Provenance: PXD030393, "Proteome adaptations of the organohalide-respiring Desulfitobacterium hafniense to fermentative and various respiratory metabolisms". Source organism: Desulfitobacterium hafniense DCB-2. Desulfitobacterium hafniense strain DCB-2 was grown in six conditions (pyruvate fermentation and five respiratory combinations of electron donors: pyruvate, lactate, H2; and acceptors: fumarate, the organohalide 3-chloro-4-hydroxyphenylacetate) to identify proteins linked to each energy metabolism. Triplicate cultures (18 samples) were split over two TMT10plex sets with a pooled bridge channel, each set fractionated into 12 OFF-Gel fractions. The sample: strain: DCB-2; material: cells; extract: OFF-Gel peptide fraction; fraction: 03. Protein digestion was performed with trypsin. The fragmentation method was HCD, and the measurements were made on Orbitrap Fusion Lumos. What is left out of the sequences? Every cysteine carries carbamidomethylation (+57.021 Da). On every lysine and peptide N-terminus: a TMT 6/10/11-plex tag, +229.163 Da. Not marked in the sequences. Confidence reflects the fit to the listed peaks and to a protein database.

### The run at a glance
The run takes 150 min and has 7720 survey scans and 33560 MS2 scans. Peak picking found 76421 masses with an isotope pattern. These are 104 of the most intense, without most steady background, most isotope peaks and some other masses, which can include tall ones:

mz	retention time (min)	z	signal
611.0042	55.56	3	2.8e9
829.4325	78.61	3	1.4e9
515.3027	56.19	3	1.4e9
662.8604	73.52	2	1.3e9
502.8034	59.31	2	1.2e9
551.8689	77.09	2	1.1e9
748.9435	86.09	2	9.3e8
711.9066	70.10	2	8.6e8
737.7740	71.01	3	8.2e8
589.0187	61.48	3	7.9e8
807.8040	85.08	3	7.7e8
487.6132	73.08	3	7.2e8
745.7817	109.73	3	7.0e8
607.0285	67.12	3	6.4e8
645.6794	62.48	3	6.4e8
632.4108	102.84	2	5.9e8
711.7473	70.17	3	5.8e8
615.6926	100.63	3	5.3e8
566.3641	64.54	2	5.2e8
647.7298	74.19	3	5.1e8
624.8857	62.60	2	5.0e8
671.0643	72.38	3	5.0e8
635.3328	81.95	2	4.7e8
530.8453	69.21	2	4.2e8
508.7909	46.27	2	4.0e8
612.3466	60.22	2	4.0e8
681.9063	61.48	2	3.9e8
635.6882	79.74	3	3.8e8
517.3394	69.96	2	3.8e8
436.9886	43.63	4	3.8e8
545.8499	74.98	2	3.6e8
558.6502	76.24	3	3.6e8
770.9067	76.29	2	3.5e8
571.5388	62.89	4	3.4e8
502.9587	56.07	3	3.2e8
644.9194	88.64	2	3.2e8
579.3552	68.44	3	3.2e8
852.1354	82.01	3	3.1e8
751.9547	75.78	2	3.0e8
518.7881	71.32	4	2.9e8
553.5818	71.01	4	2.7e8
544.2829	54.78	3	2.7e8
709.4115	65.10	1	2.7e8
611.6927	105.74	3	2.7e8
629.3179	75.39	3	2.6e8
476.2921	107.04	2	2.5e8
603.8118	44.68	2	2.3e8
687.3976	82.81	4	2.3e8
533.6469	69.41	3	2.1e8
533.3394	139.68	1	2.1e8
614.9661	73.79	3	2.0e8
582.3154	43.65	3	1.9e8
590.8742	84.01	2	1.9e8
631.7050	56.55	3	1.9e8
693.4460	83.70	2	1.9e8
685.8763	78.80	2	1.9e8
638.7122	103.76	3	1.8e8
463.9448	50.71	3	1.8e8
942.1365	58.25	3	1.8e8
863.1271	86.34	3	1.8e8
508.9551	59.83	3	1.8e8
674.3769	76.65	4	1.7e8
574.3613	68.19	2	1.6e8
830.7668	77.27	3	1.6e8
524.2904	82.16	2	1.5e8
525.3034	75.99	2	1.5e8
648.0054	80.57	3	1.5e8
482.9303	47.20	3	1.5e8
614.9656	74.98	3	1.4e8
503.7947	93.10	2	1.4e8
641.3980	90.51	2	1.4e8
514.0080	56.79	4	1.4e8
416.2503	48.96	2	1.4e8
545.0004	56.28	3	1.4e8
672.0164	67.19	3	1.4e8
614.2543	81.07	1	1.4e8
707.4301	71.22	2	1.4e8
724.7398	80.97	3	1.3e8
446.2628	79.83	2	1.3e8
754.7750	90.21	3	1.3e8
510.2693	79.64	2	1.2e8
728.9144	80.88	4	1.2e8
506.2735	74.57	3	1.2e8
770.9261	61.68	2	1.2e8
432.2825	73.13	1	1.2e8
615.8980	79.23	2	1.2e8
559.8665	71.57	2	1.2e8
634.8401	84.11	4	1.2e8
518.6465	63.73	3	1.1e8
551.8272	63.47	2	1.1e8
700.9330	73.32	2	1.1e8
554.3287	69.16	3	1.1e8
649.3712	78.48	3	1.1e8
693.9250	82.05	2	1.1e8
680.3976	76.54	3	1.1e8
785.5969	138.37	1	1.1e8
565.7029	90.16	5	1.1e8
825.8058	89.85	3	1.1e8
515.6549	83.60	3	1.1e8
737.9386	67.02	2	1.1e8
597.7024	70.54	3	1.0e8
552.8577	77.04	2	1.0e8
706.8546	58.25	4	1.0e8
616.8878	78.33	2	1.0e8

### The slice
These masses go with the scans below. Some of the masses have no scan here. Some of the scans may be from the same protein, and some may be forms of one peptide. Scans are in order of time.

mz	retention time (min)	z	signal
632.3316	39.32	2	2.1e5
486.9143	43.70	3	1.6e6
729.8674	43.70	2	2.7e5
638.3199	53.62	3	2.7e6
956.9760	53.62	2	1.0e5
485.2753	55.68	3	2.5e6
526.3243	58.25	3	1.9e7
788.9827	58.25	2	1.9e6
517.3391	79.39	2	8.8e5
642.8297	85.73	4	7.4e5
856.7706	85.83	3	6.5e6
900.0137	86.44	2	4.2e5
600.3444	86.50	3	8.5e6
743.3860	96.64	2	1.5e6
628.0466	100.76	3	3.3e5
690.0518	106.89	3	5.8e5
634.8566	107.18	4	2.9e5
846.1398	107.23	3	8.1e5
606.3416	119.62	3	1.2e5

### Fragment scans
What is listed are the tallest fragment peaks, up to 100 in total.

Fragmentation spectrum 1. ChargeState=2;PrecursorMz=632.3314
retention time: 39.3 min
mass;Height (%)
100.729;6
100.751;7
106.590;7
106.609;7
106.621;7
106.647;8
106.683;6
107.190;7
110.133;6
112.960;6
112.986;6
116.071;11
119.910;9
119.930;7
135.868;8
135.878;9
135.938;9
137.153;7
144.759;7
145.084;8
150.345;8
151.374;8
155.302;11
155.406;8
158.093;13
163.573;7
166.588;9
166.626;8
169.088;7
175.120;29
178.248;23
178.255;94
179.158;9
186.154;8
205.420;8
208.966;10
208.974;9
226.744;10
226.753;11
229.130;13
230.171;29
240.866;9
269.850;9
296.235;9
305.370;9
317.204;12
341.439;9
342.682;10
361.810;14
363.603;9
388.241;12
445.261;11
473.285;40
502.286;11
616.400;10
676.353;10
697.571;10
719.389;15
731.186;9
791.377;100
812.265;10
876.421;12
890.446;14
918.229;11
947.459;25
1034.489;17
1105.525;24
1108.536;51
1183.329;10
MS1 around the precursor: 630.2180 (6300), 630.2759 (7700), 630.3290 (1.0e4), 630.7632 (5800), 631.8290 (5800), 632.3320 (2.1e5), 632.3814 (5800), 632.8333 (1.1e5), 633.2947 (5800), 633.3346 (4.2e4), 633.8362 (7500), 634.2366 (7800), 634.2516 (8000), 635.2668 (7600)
Suggested sequence: SAGGSSDVQAR
Assignment confidence: 0.99
Source protein: Uncharacterized protein (Dhaf_4416, B8FVL9)
Identified fragments: 158.093 [y(1)-17], 175.120 [y(1)], 229.130 [y(2)-17], 230.171 [intact tag], 317.204 [b(1)], 388.241 [b(2)], 445.261 [b(3)], 473.285 [y(4)], 502.286 [b(4)], 676.353 [b(6)], 791.377 [b(7)], 876.421 [y(9)], 890.446 [b(8)], 947.459 [y(10)]

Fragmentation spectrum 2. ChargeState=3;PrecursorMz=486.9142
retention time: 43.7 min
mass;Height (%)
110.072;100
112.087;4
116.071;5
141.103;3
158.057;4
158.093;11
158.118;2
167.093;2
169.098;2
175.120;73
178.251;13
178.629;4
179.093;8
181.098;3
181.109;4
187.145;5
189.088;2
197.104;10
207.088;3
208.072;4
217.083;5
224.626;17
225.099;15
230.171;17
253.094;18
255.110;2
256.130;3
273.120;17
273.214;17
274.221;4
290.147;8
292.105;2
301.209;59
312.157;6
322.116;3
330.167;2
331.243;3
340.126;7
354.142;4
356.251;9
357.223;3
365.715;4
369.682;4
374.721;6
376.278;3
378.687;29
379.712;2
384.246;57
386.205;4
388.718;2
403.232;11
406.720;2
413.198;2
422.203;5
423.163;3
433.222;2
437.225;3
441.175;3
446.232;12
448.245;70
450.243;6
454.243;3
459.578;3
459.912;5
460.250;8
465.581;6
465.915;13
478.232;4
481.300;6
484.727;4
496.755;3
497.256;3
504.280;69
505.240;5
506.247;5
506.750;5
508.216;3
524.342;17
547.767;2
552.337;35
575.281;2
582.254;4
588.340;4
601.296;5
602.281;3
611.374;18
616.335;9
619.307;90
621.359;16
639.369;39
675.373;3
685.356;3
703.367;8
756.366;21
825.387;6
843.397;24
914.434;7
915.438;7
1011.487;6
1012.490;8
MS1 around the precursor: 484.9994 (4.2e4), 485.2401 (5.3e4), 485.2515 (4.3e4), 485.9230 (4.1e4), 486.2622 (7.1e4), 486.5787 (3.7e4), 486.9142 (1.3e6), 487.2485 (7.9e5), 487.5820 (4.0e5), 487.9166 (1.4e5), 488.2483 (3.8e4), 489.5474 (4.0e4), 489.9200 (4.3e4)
Suggested sequence: AM(ox)PASHDTIDR
Assignment confidence: 0.99
Source protein: D-lactate dehydrogenase (cytochrome) (Dhaf_3228, B8G1J4)
Identified fragments: 110.072 [immonium H], 112.087 [immonium R-17], 141.103 [internal PA-28], 158.093 [y(1)-17], 169.098 [internal PA], 175.120 [y(1)], 189.088 [internal DT-28], 197.104 [internal SH-28], 207.088 [internal SH-18], 217.083 [internal DT], 225.099 [internal SH], 230.171 [intact tag], 253.094 [internal HD], 256.130 [internal PAS], 273.120 [y(2)-17], 273.214 [a(1)], 290.147 [y(2)], 301.209 [b(1)], 312.157 [internal DTI-18], 322.116 [internal SHD-18], 330.167 [internal DTI], 340.126 [internal SHD], 354.142 [internal HDT], 369.682 [y(6)-18(2+)], 378.687 [y(6)(2+)], 384.246 [b(2)-64], 386.205 [y(3)-17], 403.232 [y(3)], 413.198 [y(7)-18(2+)], 422.203 [y(7)(2+)], 441.175 [internal SHDT], 448.245 [b(2)], 465.581 [prec-64(3+)], 478.232 [b(7)(2+)], 481.300 [b(3)-64], 504.280 [y(4)], 506.247 [y(9)(2+)], 506.750 [y(9)(2+) 13C], 508.216 [internal PASHD], 552.337 [b(4)-64], 588.340 [a(4)], 601.296 [y(5)-18], 602.281 [y(5)-17], 616.335 [b(4)], 619.307 [y(5)], 639.369 [b(5)-64], 675.373 [a(5)], 685.356 [b(5)-18], 703.367 [b(5)], 756.366 [y(6)], 825.387 [y(7)-18], 843.397 [y(7)], 914.434 [y(8)], 915.438 [y(8) 13C], 1011.487 [y(9)]

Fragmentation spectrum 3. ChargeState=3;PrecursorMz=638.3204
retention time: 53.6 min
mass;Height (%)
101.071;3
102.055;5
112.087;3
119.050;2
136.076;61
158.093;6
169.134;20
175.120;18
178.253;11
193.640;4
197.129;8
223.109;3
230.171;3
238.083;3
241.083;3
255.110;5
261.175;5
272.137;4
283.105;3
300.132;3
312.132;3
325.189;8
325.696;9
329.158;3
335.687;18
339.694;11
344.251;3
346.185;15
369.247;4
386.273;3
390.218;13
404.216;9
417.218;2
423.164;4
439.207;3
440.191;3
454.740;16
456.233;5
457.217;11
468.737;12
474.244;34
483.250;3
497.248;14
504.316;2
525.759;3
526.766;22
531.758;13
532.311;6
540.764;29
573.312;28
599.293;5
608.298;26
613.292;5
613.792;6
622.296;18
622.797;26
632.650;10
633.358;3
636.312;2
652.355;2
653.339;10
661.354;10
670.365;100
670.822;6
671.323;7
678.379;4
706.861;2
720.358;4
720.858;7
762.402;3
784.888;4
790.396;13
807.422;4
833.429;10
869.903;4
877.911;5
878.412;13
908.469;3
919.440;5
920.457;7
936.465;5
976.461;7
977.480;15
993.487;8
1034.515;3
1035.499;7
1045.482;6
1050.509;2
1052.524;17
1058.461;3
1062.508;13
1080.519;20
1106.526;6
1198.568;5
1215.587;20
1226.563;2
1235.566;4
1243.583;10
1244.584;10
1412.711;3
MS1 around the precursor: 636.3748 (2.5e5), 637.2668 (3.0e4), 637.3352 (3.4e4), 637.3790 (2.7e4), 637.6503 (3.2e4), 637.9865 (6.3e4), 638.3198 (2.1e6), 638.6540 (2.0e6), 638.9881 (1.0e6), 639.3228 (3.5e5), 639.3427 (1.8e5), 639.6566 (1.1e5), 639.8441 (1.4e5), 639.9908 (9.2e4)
Suggested sequence: RYEEEGSYPVQGNR
Assignment confidence: 0.99
Source protein: Putative gluconeogenesis factor (Dhaf_4721, B8FXW5)
Identified fragments: 101.071 [immonium Q], 102.055 [immonium E], 112.087 [immonium R-17], 136.076 [immonium Y], 158.093 [y(1)-17], 169.134 [internal PV-28], 175.120 [y(1)], 193.640 [b(1)(2+)], 197.129 [internal PV], 230.171 [intact tag], 272.137 [y(2)-17], 300.132 [internal QGN], 325.189 [internal PVQ], 329.158 [y(3)-17], 335.687 [y(6)(2+)], 339.694 [b(3)(2+)], 346.185 [y(3)], 386.273 [b(1)], 404.216 [b(4)(2+)], 417.218 [y(7)(2+)], 456.233 [y(4)-18], 457.217 [y(4)-17], 468.737 [b(5)(2+)], 474.244 [y(4)], 497.248 [b(6)(2+)], 531.758 [b(7)-18(2+)], 532.311 [b(2)-17], 540.764 [b(7)(2+)], 573.312 [y(5)], 613.292 [b(8)-18(2+)], 613.792 [b(8)-18(2+) 13C], 622.296 [b(8)(2+)], 622.797 [b(8)(2+) 13C], 632.650 [prec-17(3+)], 653.339 [y(6)-17], 661.354 [b(3)-17], 670.365 [y(6)], 670.822 [b(9)(2+)], 671.323 [b(9)(2+) 13C], 678.379 [b(3)], 720.358 [b(10)(2+)], 720.858 [b(10)(2+) 13C], 790.396 [b(4)-17], 807.422 [b(4)], 833.429 [y(7)], 908.469 [a(5)], 919.440 [b(5)-17], 920.457 [y(8)], 936.465 [b(5)], 976.461 [b(6)-17], 977.480 [y(9)], 993.487 [b(6)], 1052.524 [a(7)], 1062.508 [b(7)-18], 1080.519 [b(7)], 1106.526 [y(10)], 1215.587 [a(8)], 1226.563 [b(8)-17], 1235.566 [y(11)], 1243.583 [b(8)], 1244.584 [b(8) 13C]

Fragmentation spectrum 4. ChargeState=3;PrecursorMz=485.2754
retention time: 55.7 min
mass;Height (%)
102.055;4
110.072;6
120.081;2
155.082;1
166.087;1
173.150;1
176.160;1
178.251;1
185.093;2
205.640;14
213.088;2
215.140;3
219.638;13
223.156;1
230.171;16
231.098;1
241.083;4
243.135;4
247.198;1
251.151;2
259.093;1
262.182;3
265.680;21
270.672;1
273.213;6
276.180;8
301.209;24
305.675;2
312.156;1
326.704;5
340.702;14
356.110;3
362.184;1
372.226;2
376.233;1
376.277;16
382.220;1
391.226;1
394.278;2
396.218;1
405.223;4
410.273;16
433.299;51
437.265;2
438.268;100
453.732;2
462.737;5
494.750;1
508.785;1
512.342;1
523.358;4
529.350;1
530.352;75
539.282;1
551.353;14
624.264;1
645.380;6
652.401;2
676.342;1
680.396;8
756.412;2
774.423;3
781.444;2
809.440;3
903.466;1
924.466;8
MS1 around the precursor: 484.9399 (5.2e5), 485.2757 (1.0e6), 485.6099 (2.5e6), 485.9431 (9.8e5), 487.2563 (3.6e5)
Suggested sequence: AHLEEDPGK
Assignment confidence: 0.99
Source protein: Aspartyl/glutamyl-tRNA(Asn/Gln) amidotransferase subunit B (gatB, B8FXM2)
Identified fragments: 102.055 [immonium E], 110.072 [immonium H], 155.082 [internal PG], 185.093 [internal DP-28], 213.088 [internal DP], 215.140 [internal LE-28], 219.638 [b(2)(2+)], 223.156 [internal HL-28], 230.171 [intact tag], 231.098 [internal EE-28], 241.083 [internal EE-18], 243.135 [internal LE], 251.151 [internal HL], 259.093 [internal EE], 265.680 [y(3)(2+)], 273.213 [a(1)], 276.180 [b(3)(2+)], 301.209 [b(1)], 340.702 [b(4)(2+)], 376.277 [y(1)], 396.218 [b(5)-18(2+)], 405.223 [b(5)(2+)], 410.273 [a(2)], 433.299 [y(2)], 438.268 [b(2)], 453.732 [b(6)-18(2+)], 462.737 [b(6)(2+)], 512.342 [y(3)-18], 523.358 [a(3)], 530.352 [y(3)], 551.353 [b(3)], 645.380 [y(4)], 652.401 [a(4)], 680.396 [b(4)], 756.412 [y(5)-18], 774.423 [y(5)], 781.444 [a(5)], 809.440 [b(5)], 903.466 [y(6)], 924.466 [b(6)]

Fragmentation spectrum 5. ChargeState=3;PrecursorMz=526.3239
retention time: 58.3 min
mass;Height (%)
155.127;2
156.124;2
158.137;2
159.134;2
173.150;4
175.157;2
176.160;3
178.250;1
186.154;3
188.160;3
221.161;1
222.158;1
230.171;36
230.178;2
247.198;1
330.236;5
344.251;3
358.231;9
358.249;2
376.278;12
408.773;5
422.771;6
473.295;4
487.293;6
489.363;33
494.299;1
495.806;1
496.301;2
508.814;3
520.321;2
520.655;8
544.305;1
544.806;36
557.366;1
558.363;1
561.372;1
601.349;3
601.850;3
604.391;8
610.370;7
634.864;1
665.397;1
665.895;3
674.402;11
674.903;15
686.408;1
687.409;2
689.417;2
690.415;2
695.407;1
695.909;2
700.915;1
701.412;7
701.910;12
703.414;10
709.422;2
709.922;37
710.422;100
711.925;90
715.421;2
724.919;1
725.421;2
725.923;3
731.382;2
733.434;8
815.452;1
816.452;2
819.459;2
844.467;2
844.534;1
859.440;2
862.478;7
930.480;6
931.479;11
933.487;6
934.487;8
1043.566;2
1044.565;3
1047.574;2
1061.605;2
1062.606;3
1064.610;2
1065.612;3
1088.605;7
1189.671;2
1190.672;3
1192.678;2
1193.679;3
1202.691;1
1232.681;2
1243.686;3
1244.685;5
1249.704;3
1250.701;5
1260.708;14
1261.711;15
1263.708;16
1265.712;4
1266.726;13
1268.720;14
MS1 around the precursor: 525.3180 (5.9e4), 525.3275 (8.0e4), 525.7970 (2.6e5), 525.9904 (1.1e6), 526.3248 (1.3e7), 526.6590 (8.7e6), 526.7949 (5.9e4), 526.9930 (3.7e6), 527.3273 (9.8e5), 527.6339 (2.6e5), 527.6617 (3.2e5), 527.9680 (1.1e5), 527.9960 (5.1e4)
Suggested sequence: QKEEDLK
Assignment confidence: 0.99
Source protein: D-lactate dehydrogenase (cytochrome) (Dhaf_3228, B8G1J4)
Identified fragments: 230.171 [intact tag], 330.236 [a(1)], 358.231 [b(1)], 358.249 [b(2)(2+)], 376.278 [y(1)], 422.771 [b(3)(2+)], 487.293 [b(4)(2+)], 489.363 [y(2)], 520.321 [prec-18(3+)], 520.655 [prec-17(3+)], 544.806 [b(5)(2+)], 601.349 [b(6)(2+)], 601.850 [b(6)(2+) 13C], 604.391 [y(3)], 610.370 [y(6)(2+)], 715.421 [y(4)-18], 731.382 [internal KEED], 733.434 [y(4)], 844.467 [y(5)-18], 844.534 [b(3)], 862.478 [y(5)], 1088.605 [b(5)]

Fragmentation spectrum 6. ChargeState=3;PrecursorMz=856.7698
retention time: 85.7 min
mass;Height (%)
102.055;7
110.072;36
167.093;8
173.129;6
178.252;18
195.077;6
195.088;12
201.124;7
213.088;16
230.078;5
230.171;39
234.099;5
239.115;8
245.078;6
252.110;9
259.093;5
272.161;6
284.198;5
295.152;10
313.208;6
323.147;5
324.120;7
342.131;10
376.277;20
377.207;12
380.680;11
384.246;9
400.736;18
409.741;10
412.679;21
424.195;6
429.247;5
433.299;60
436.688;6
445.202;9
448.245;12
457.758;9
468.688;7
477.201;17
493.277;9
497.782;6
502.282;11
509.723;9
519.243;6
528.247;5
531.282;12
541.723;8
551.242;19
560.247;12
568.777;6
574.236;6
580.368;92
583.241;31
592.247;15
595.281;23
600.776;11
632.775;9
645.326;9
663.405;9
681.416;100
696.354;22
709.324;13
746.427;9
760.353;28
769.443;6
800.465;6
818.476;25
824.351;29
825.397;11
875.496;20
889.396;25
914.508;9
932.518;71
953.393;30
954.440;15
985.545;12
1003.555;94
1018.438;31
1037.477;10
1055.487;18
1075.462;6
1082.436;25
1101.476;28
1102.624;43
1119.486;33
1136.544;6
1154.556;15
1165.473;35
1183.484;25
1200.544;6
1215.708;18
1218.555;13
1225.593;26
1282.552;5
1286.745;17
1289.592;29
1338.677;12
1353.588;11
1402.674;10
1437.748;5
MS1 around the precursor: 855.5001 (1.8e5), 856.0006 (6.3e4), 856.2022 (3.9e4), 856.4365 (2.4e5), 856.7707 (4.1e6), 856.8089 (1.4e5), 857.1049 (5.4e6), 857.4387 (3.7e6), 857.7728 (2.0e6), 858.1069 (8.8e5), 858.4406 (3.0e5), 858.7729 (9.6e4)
Suggested sequence: M(ox)AM(ox)NDEETVALVAGGHTFGK
Assignment confidence: 0.99
Source protein: Catalase-peroxidase (katG, Q24YU1)
Identified fragments: 102.055 [immonium E], 110.072 [immonium H], 167.093 [internal GH-28], 173.129 [internal TV-28], 195.088 [internal GH], 201.124 [internal TV], 230.078 [internal ND], 230.171 [intact tag], 239.115 [internal HT], 245.078 [internal DE], 252.110 [internal GGH], 259.093 [internal EE], 272.161 [internal TVA], 284.198 [internal VAL], 323.147 [internal AGGH], 376.277 [y(1)], 377.207 [b(1)], 384.246 [b(2)-64], 400.736 [y(5)-18(2+)], 409.741 [y(5)(2+)], 429.247 [y(6)-18(2+)], 433.299 [y(2)], 448.245 [b(2)], 457.758 [y(7)-18(2+)], 493.277 [y(8)-18(2+)], 502.282 [y(8)(2+)], 531.282 [b(3)-64], 580.368 [y(3)], 595.281 [b(3)], 645.326 [b(4)-64], 663.405 [y(4)-18], 681.416 [y(4)], 709.324 [b(4)], 760.353 [b(5)-64], 800.465 [y(5)-18], 818.476 [y(5)], 824.351 [b(5)], 875.496 [y(6)], 889.396 [b(6)-64], 914.508 [y(7)-18], 932.518 [y(7)], 953.393 [b(6)], 985.545 [y(8)-18], 1003.555 [y(8)], 1018.438 [b(7)-64], 1082.436 [b(7)], 1102.624 [y(9)], 1119.486 [b(8)-64], 1165.473 [b(8)-18], 1183.484 [b(8)], 1215.708 [y(10)], 1218.555 [b(9)-64], 1282.552 [b(9)], 1286.745 [y(11)], 1289.592 [b(10)-64], 1353.588 [b(10)], 1402.674 [b(11)-64]

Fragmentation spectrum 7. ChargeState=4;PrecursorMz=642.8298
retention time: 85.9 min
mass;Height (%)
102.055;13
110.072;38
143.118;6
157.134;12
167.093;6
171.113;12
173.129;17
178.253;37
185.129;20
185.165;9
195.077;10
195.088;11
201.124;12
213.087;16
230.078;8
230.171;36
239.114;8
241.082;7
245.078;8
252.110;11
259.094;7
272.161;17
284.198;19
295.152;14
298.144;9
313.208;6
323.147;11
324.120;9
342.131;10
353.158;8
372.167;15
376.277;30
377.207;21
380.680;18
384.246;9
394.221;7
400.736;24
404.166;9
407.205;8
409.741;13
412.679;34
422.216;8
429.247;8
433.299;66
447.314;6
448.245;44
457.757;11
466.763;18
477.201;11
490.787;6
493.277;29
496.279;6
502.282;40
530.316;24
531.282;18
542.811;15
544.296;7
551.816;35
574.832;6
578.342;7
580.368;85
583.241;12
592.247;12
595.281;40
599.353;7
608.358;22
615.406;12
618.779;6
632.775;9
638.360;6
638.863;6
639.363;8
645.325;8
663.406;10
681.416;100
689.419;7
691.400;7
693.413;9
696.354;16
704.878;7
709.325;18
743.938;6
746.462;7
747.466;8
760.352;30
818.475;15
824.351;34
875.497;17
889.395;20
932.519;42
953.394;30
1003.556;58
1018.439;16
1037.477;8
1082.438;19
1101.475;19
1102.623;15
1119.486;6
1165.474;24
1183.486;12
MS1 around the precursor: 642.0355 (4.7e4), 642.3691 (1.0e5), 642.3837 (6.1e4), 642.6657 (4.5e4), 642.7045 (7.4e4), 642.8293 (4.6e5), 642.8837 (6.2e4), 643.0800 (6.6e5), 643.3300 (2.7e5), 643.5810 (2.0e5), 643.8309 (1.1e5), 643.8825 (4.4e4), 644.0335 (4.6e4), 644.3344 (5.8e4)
The same neutral mass as scan 6, in a different charge state and at about the same time. Recurring here: scan 6's y(4), y(5), y(5)(2+), y(6), y(7), y(8), y(8)(2+) and y(9).
Suggested sequence: M(ox)AM(ox)NDEETVALVAGGHTFGK
Assignment confidence: 0.99
Source protein: Catalase-peroxidase (katG, Q24YU1)
Identified fragments: 102.055 [immonium E], 110.072 [immonium H], 143.118 [internal VA-28], 157.134 [internal AL-28], 167.093 [internal GH-28], 171.113 [internal VA], 173.129 [internal TV-28], 185.129 [internal AL], 195.088 [internal GH], 201.124 [internal TV], 230.078 [internal ND], 230.171 [intact tag], 239.114 [internal HT], 241.082 [internal EE-18], 245.078 [internal DE], 252.110 [internal GGH], 259.094 [internal EE], 272.161 [internal TVA], 284.198 [internal VAL], 323.147 [internal AGGH], 353.158 [internal GGHT], 376.277 [y(1)], 377.207 [b(1)], 384.246 [b(2)-64], 400.736 [y(5)-18(2+)], 409.741 [y(5)(2+)], 429.247 [y(6)-18(2+)], 433.299 [y(2)], 448.245 [b(2)], 457.757 [y(7)-18(2+)], 466.763 [y(7)(2+)], 493.277 [y(8)-18(2+)], 502.282 [y(8)(2+)], 531.282 [b(3)-64], 542.811 [y(9)-18(2+)], 551.816 [y(9)(2+)], 580.368 [y(3)], 595.281 [b(3)], 599.353 [y(10)-18(2+)], 608.358 [y(10)(2+)], 645.325 [b(4)-64], 663.406 [y(4)-18], 681.416 [y(4)], 693.413 [y(12)(2+)], 709.325 [b(4)], 743.938 [y(13)(2+)], 760.352 [b(5)-64], 818.475 [y(5)], 824.351 [b(5)], 875.497 [y(6)], 889.395 [b(6)-64], 932.519 [y(7)], 953.394 [b(6)], 1003.556 [y(8)], 1018.439 [b(7)-64], 1082.438 [b(7)], 1102.623 [y(9)], 1119.486 [b(8)-64], 1165.474 [b(8)-18], 1183.486 [b(8)]

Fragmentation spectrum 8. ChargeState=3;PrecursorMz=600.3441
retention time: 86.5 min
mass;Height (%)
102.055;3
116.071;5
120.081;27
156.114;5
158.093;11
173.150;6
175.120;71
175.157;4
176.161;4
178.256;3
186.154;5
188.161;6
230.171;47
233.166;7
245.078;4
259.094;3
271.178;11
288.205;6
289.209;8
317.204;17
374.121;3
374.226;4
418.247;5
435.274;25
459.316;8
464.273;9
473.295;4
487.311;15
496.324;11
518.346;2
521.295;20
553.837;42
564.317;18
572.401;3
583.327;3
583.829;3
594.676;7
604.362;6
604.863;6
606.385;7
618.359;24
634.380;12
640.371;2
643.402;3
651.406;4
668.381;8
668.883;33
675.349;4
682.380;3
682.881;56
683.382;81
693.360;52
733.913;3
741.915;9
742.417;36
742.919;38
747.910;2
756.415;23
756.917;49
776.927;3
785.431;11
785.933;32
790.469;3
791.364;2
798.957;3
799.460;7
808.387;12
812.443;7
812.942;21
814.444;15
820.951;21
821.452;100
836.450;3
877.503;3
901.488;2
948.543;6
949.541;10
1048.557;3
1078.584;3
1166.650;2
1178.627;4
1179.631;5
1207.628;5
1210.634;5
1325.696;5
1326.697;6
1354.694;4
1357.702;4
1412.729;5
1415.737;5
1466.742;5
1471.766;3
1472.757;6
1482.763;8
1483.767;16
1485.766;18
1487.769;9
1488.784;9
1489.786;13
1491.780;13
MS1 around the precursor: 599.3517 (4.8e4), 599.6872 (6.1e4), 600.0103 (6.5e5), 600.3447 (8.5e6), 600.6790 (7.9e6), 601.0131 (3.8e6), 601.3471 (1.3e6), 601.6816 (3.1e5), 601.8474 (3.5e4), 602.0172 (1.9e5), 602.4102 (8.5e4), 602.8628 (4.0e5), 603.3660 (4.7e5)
Suggested sequence: SFGIKDEEFIR
Assignment confidence: 0.99
Source protein: Precorrin-6y C5,15-methyltransferase (Decarboxylating), CbiE subunit (Dhaf_1296, B8G234)
Identified fragments: 102.055 [immonium E], 120.081 [immonium F], 158.093 [y(1)-17], 175.120 [y(1)], 230.171 [intact tag], 245.078 [internal DE], 259.094 [internal EE], 271.178 [y(2)-17], 288.205 [y(2)], 289.209 [a(1)], 317.204 [b(1)], 374.121 [internal DEE], 418.247 [y(3)-17], 435.274 [y(3)], 464.273 [b(2)], 473.295 [internal KD], 496.324 [b(5)(2+)], 521.295 [b(3)], 553.837 [b(6)(2+)], 564.317 [y(4)], 583.327 [y(7)(2+)], 583.829 [y(7)(2+) 13C], 606.385 [a(4)], 618.359 [b(7)(2+)], 634.380 [b(4)], 643.402 [internal GIKD], 668.381 [y(9)(2+)], 675.349 [y(5)-18], 682.881 [b(8)(2+)], 683.382 [b(8)(2+) 13C], 693.360 [y(5)], 741.915 [y(10)(2+)], 756.415 [b(9)(2+)], 791.364 [y(6)-17], 808.387 [y(6)]

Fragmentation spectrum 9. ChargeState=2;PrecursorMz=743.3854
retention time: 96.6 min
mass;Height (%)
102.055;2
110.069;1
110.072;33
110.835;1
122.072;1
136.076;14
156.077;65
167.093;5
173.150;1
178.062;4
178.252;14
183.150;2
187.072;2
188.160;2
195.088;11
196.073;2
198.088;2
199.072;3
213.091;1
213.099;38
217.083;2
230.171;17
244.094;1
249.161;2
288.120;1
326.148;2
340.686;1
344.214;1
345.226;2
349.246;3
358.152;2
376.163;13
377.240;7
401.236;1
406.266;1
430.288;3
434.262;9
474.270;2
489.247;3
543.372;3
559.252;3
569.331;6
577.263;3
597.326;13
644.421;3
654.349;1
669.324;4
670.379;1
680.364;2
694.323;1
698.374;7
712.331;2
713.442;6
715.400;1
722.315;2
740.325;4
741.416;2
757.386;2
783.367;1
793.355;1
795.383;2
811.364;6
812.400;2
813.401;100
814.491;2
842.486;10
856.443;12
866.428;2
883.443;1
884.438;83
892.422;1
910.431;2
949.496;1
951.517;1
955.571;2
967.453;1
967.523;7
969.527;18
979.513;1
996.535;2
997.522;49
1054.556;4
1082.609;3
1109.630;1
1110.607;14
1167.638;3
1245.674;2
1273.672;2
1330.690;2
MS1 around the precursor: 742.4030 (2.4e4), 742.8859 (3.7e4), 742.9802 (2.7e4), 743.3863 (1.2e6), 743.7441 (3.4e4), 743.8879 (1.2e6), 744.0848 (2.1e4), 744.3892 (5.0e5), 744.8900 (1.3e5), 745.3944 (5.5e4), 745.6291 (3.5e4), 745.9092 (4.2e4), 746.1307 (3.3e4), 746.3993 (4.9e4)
Suggested sequence: FGYTDAIIYGH
Assignment confidence: 0.99
Source protein: D-lactate dehydrogenase (cytochrome) (Dhaf_3228, B8G1J4)
Identified fragments: 110.072 [immonium H], 136.076 [immonium Y], 156.077 [y(1)], 187.072 [internal DA], 195.088 [y(2)-18], 199.072 [internal TD-18], 213.099 [y(2)], 217.083 [internal TD], 230.171 [intact tag], 288.120 [internal TDA], 349.246 [a(1)], 358.152 [y(3)-18], 376.163 [y(3)], 377.240 [b(1)], 406.266 [a(2)], 434.262 [b(2)], 489.247 [y(4)], 569.331 [a(3)], 597.326 [b(3)], 670.379 [a(4)], 680.364 [b(4)-18], 698.374 [b(4)], 795.383 [b(5)-18], 813.401 [b(5)], 856.443 [a(6)], 866.428 [b(6)-18], 884.438 [b(6)], 969.527 [a(7)], 979.513 [b(7)-18], 997.522 [b(7)], 1082.609 [a(8)], 1110.607 [b(8)], 1245.674 [a(9)], 1273.672 [b(9)], 1330.690 [b(10)]

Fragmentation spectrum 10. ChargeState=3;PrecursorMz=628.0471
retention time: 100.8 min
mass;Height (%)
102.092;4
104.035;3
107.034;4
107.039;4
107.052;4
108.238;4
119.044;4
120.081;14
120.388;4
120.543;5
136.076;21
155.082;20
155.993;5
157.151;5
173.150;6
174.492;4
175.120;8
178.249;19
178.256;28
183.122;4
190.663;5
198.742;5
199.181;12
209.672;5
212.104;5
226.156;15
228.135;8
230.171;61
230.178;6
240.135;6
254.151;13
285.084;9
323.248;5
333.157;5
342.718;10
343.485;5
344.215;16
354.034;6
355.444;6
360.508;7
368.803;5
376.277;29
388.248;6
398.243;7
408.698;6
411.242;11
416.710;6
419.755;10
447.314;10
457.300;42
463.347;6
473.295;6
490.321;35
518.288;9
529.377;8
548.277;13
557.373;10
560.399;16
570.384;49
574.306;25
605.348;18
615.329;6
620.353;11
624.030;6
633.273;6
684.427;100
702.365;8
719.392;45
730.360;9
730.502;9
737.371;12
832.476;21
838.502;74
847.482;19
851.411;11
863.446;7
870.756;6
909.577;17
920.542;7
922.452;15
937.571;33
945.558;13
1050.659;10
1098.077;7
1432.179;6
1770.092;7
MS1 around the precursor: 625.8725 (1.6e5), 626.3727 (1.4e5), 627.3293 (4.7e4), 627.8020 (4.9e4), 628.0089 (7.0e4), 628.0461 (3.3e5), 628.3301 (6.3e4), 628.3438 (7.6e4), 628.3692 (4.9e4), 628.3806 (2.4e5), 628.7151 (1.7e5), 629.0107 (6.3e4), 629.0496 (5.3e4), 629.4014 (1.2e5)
Suggested sequence: NLLNPGVIINDNK
Assignment confidence: 0.99
Source protein: D-lactate dehydrogenase (cytochrome) (Dhaf_3228, B8G1J4)
Identified fragments: 155.082 [internal PG], 212.104 [internal NP], 228.135 [internal LN], 230.171 [intact tag], 254.151 [internal PGV], 344.215 [b(1)], 376.277 [y(1)], 457.300 [b(2)], 473.295 [y(2)-17], 490.321 [y(2)], 570.384 [b(3)], 605.348 [y(3)], 684.427 [b(4)], 702.365 [y(4)-17], 719.392 [y(4)], 832.476 [y(5)], 838.502 [b(6)], 909.577 [a(7)], 920.542 [b(7)-17], 937.571 [b(7)], 945.558 [y(6)], 1050.659 [b(8)]

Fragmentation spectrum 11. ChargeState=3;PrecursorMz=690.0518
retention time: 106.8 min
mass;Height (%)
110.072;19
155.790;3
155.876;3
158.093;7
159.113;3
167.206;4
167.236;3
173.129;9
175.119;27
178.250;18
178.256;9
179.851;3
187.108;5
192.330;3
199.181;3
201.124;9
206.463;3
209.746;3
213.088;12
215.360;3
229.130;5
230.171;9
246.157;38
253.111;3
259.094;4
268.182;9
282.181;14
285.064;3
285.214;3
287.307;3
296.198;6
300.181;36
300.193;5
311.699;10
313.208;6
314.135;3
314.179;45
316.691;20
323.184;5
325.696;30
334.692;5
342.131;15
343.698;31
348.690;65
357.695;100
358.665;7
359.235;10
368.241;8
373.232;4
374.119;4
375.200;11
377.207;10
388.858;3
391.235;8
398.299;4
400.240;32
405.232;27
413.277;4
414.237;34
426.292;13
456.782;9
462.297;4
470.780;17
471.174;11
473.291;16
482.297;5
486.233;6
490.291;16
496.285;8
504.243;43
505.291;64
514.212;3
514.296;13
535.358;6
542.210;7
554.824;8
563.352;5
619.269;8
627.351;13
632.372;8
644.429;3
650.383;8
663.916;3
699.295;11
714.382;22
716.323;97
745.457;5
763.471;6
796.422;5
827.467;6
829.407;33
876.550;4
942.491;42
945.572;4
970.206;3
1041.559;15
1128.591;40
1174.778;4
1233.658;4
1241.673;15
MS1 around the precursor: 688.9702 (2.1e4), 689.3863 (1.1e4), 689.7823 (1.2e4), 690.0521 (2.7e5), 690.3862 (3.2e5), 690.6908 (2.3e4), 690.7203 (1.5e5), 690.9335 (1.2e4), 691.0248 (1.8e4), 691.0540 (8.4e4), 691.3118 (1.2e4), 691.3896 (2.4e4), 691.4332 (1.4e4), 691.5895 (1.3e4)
Suggested sequence: M(ox)LHSIISVLLPDEEAR
Assignment confidence: 0.99
Source protein: Putative gluconeogenesis factor (Dhaf_4721, B8FXW5)
Identified fragments: 110.072 [immonium H], 158.093 [y(1)-17], 159.113 [internal SV-28], 173.129 [internal SI-28], 175.119 [y(1)], 187.108 [internal SV], 201.124 [internal SI], 213.088 [internal PD], 229.130 [y(2)-17], 230.171 [intact tag], 246.157 [y(2)], 259.094 [internal EE], 282.181 [internal ISV-18], 300.193 [internal ISV], 314.179 [b(3)(2+)], 342.131 [internal PDE], 348.690 [b(4)-18(2+)], 357.695 [b(4)(2+)], 358.665 [y(6)(2+)], 374.119 [internal DEE], 375.200 [y(3)], 377.207 [b(1)], 405.232 [b(5)-18(2+)], 413.277 [internal IISV], 414.237 [b(5)(2+)], 426.292 [b(2)-64], 462.297 [a(2)], 470.780 [b(6)(2+)], 471.174 [internal PDEE], 486.233 [y(4)-18], 490.291 [b(2)], 504.243 [y(4)], 505.291 [b(7)-18(2+)], 514.296 [b(7)(2+)], 542.210 [internal PDEEA], 554.824 [b(8)-18(2+)], 563.352 [b(3)-64], 619.269 [y(5)], 627.351 [b(3)], 650.383 [b(4)-64], 699.295 [y(6)-17], 714.382 [b(4)], 716.323 [y(6)], 763.471 [b(5)-64], 827.467 [b(5)], 829.407 [y(7)], 876.550 [b(6)-64], 942.491 [y(8)], 1041.559 [y(9)], 1128.591 [y(10)], 1241.673 [y(11)]

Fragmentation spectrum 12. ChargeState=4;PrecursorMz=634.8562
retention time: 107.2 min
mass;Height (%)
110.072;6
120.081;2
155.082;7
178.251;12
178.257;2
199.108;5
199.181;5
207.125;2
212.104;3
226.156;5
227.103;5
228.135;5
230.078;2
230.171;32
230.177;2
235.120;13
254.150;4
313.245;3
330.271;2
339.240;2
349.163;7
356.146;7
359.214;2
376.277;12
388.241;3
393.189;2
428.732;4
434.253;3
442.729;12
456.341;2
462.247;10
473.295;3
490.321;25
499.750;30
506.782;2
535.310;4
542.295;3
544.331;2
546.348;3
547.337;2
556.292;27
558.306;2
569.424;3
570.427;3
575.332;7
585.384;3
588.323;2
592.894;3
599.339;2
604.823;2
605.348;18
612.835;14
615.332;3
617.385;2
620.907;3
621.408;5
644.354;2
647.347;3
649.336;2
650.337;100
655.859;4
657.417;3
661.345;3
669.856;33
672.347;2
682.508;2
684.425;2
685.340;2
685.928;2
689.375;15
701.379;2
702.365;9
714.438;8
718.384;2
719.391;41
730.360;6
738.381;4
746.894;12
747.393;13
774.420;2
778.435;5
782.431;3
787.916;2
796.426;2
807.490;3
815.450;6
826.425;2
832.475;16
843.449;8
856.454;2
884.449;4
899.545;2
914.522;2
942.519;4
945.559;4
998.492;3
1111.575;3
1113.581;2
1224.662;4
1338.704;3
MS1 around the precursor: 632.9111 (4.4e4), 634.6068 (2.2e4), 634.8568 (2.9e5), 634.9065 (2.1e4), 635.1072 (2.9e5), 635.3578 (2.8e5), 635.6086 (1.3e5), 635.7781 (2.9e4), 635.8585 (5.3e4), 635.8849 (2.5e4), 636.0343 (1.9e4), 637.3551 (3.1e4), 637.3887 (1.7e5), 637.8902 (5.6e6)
Compared with scan 10, this peptide measures about 654.28 Da heavier. The peaks in common include scan 10's y(1), y(2), y(3), y(4), y(5) and y(6). Shifted by that mass: that scan's b(1) to 998.492 (b(7) here), b(2) to 1111.575 (b(8) here), b(3) to 1224.662 (b(9) here), b(4) to 1338.704 (b(10) here).
Suggested sequence: SAFDPHNLLNPGVIINDNK
Assignment confidence: 0.99
Source protein: D-lactate dehydrogenase (cytochrome) (Dhaf_3228, B8G1J4)
Identified fragments: 110.072 [immonium H], 120.081 [immonium F], 155.082 [internal PG], 207.125 [internal PH-28], 212.104 [internal NP], 228.135 [internal NL], 230.078 [internal ND], 230.171 [intact tag], 235.120 [internal PH], 254.150 [internal PGV], 349.163 [internal PHN], 376.277 [y(1)], 388.241 [b(2)], 442.729 [b(6)(2+)], 462.247 [internal PHNL], 473.295 [y(2)-17], 490.321 [y(2)], 499.750 [b(7)(2+)], 535.310 [b(3)], 556.292 [b(8)(2+)], 575.332 [internal PHNLL], 588.323 [y(3)-17], 605.348 [y(3)], 612.835 [b(9)(2+)], 650.337 [b(4)], 661.345 [b(10)-17(2+)], 669.856 [b(10)(2+)], 689.375 [internal PHNLLN], 701.379 [y(4)-18], 702.365 [y(4)-17], 718.384 [b(11)(2+)], 719.391 [y(4)], 738.381 [b(12)-17(2+)], 746.894 [b(12)(2+)], 747.393 [b(5)], 787.916 [b(13)-17(2+)], 796.426 [b(13)(2+)], 815.450 [y(5)-17], 832.475 [y(5)], 856.454 [a(6)], 884.449 [b(6)], 945.559 [y(6)], 998.492 [b(7)], 1111.575 [b(8)], 1224.662 [b(9)], 1338.704 [b(10)]

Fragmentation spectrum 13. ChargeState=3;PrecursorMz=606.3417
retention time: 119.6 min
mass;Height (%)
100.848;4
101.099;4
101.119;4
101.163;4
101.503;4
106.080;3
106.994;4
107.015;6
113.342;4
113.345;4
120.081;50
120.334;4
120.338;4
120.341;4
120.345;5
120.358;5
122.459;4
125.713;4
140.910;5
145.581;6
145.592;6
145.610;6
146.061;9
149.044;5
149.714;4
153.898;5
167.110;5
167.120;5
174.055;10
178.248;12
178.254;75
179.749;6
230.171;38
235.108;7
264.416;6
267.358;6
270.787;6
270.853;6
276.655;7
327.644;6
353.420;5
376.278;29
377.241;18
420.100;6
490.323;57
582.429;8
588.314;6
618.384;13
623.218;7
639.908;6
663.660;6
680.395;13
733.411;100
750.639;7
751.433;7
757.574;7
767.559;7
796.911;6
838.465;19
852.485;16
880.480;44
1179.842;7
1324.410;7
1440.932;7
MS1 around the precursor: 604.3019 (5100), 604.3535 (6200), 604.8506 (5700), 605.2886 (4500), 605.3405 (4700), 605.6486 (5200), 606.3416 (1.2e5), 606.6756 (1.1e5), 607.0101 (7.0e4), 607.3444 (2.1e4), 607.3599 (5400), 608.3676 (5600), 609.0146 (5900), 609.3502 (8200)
Suggested sequence: FLQDFVSAW(kyn)NK
Assignment confidence: 0.90
Source protein: Catalase-peroxidase (katG, Q24YU1)
Identified fragments: 120.081 [immonium F], 230.171 [intact tag], 376.278 [y(1)], 377.241 [b(1)], 490.323 [b(2)], 618.384 [b(3)], 680.395 [y(3)], 733.411 [b(4)], 751.433 [y(4)], 838.465 [y(5)], 852.485 [a(5)], 880.480 [b(5)]

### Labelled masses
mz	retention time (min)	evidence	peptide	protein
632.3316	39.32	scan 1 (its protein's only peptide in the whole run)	SAGGSSDVQAR	Uncharacterized protein (B8FVL9) (rests on one peptide)
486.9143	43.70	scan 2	AM(ox)PASHDTIDR	D-lactate dehydrogenase (cytochrome) (B8G1J4)
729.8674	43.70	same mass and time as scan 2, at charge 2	AM(ox)PASHDTIDR	D-lactate dehydrogenase (cytochrome) (B8G1J4)
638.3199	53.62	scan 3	RYEEEGSYPVQGNR	Putative gluconeogenesis factor (B8FXW5)
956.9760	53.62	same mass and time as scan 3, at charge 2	RYEEEGSYPVQGNR	Putative gluconeogenesis factor (B8FXW5)
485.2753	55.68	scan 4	AHLEEDPGK	gatB
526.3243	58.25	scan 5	QKEEDLK	D-lactate dehydrogenase (cytochrome) (B8G1J4)
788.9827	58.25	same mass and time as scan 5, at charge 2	QKEEDLK	D-lactate dehydrogenase (cytochrome) (B8G1J4)
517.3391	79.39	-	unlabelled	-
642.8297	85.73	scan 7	M(ox)AM(ox)NDEETVALVAGGHTFGK	katG
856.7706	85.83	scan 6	M(ox)AM(ox)NDEETVALVAGGHTFGK	katG
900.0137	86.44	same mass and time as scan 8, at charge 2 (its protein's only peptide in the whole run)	SFGIKDEEFIR	Precorrin-6y C5,15-methyltransferase (Decarboxylating), CbiE subunit (B8G234) (rests on one peptide)
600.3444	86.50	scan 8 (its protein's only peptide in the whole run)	SFGIKDEEFIR	Precorrin-6y C5,15-methyltransferase (Decarboxylating), CbiE subunit (B8G234) (rests on one peptide)
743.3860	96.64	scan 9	FGYTDAIIYGH	D-lactate dehydrogenase (cytochrome) (B8G1J4)
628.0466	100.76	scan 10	NLLNPGVIINDNK	D-lactate dehydrogenase (cytochrome) (B8G1J4)
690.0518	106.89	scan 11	M(ox)LHSIISVLLPDEEAR	Putative gluconeogenesis factor (B8FXW5)
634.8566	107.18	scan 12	SAFDPHNLLNPGVIINDNK	D-lactate dehydrogenase (cytochrome) (B8G1J4)
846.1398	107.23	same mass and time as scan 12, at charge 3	SAFDPHNLLNPGVIINDNK	D-lactate dehydrogenase (cytochrome) (B8G1J4)
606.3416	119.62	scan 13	FLQDFVSAW(kyn)NK	katG

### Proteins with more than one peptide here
- Scans 2, 5, 9, 10 and 12: 5 peptides of D-lactate dehydrogenase (cytochrome) (Dhaf_3228, B8G1J4). These scans cover residues 25-31, 452-462, 535-553 and 562-572 of its 978 residues.
- Scans 3 and 11: 2 peptides of Putative gluconeogenesis factor (Dhaf_4721, B8FXW5). These scans cover residues 93-108 and 381-394 of its 457 residues.
- Scans 6, 7 and 13: 2 peptides of Catalase-peroxidase (katG, Q24YU1). These scans cover residues 244-263 and 710-720 of its 730 residues.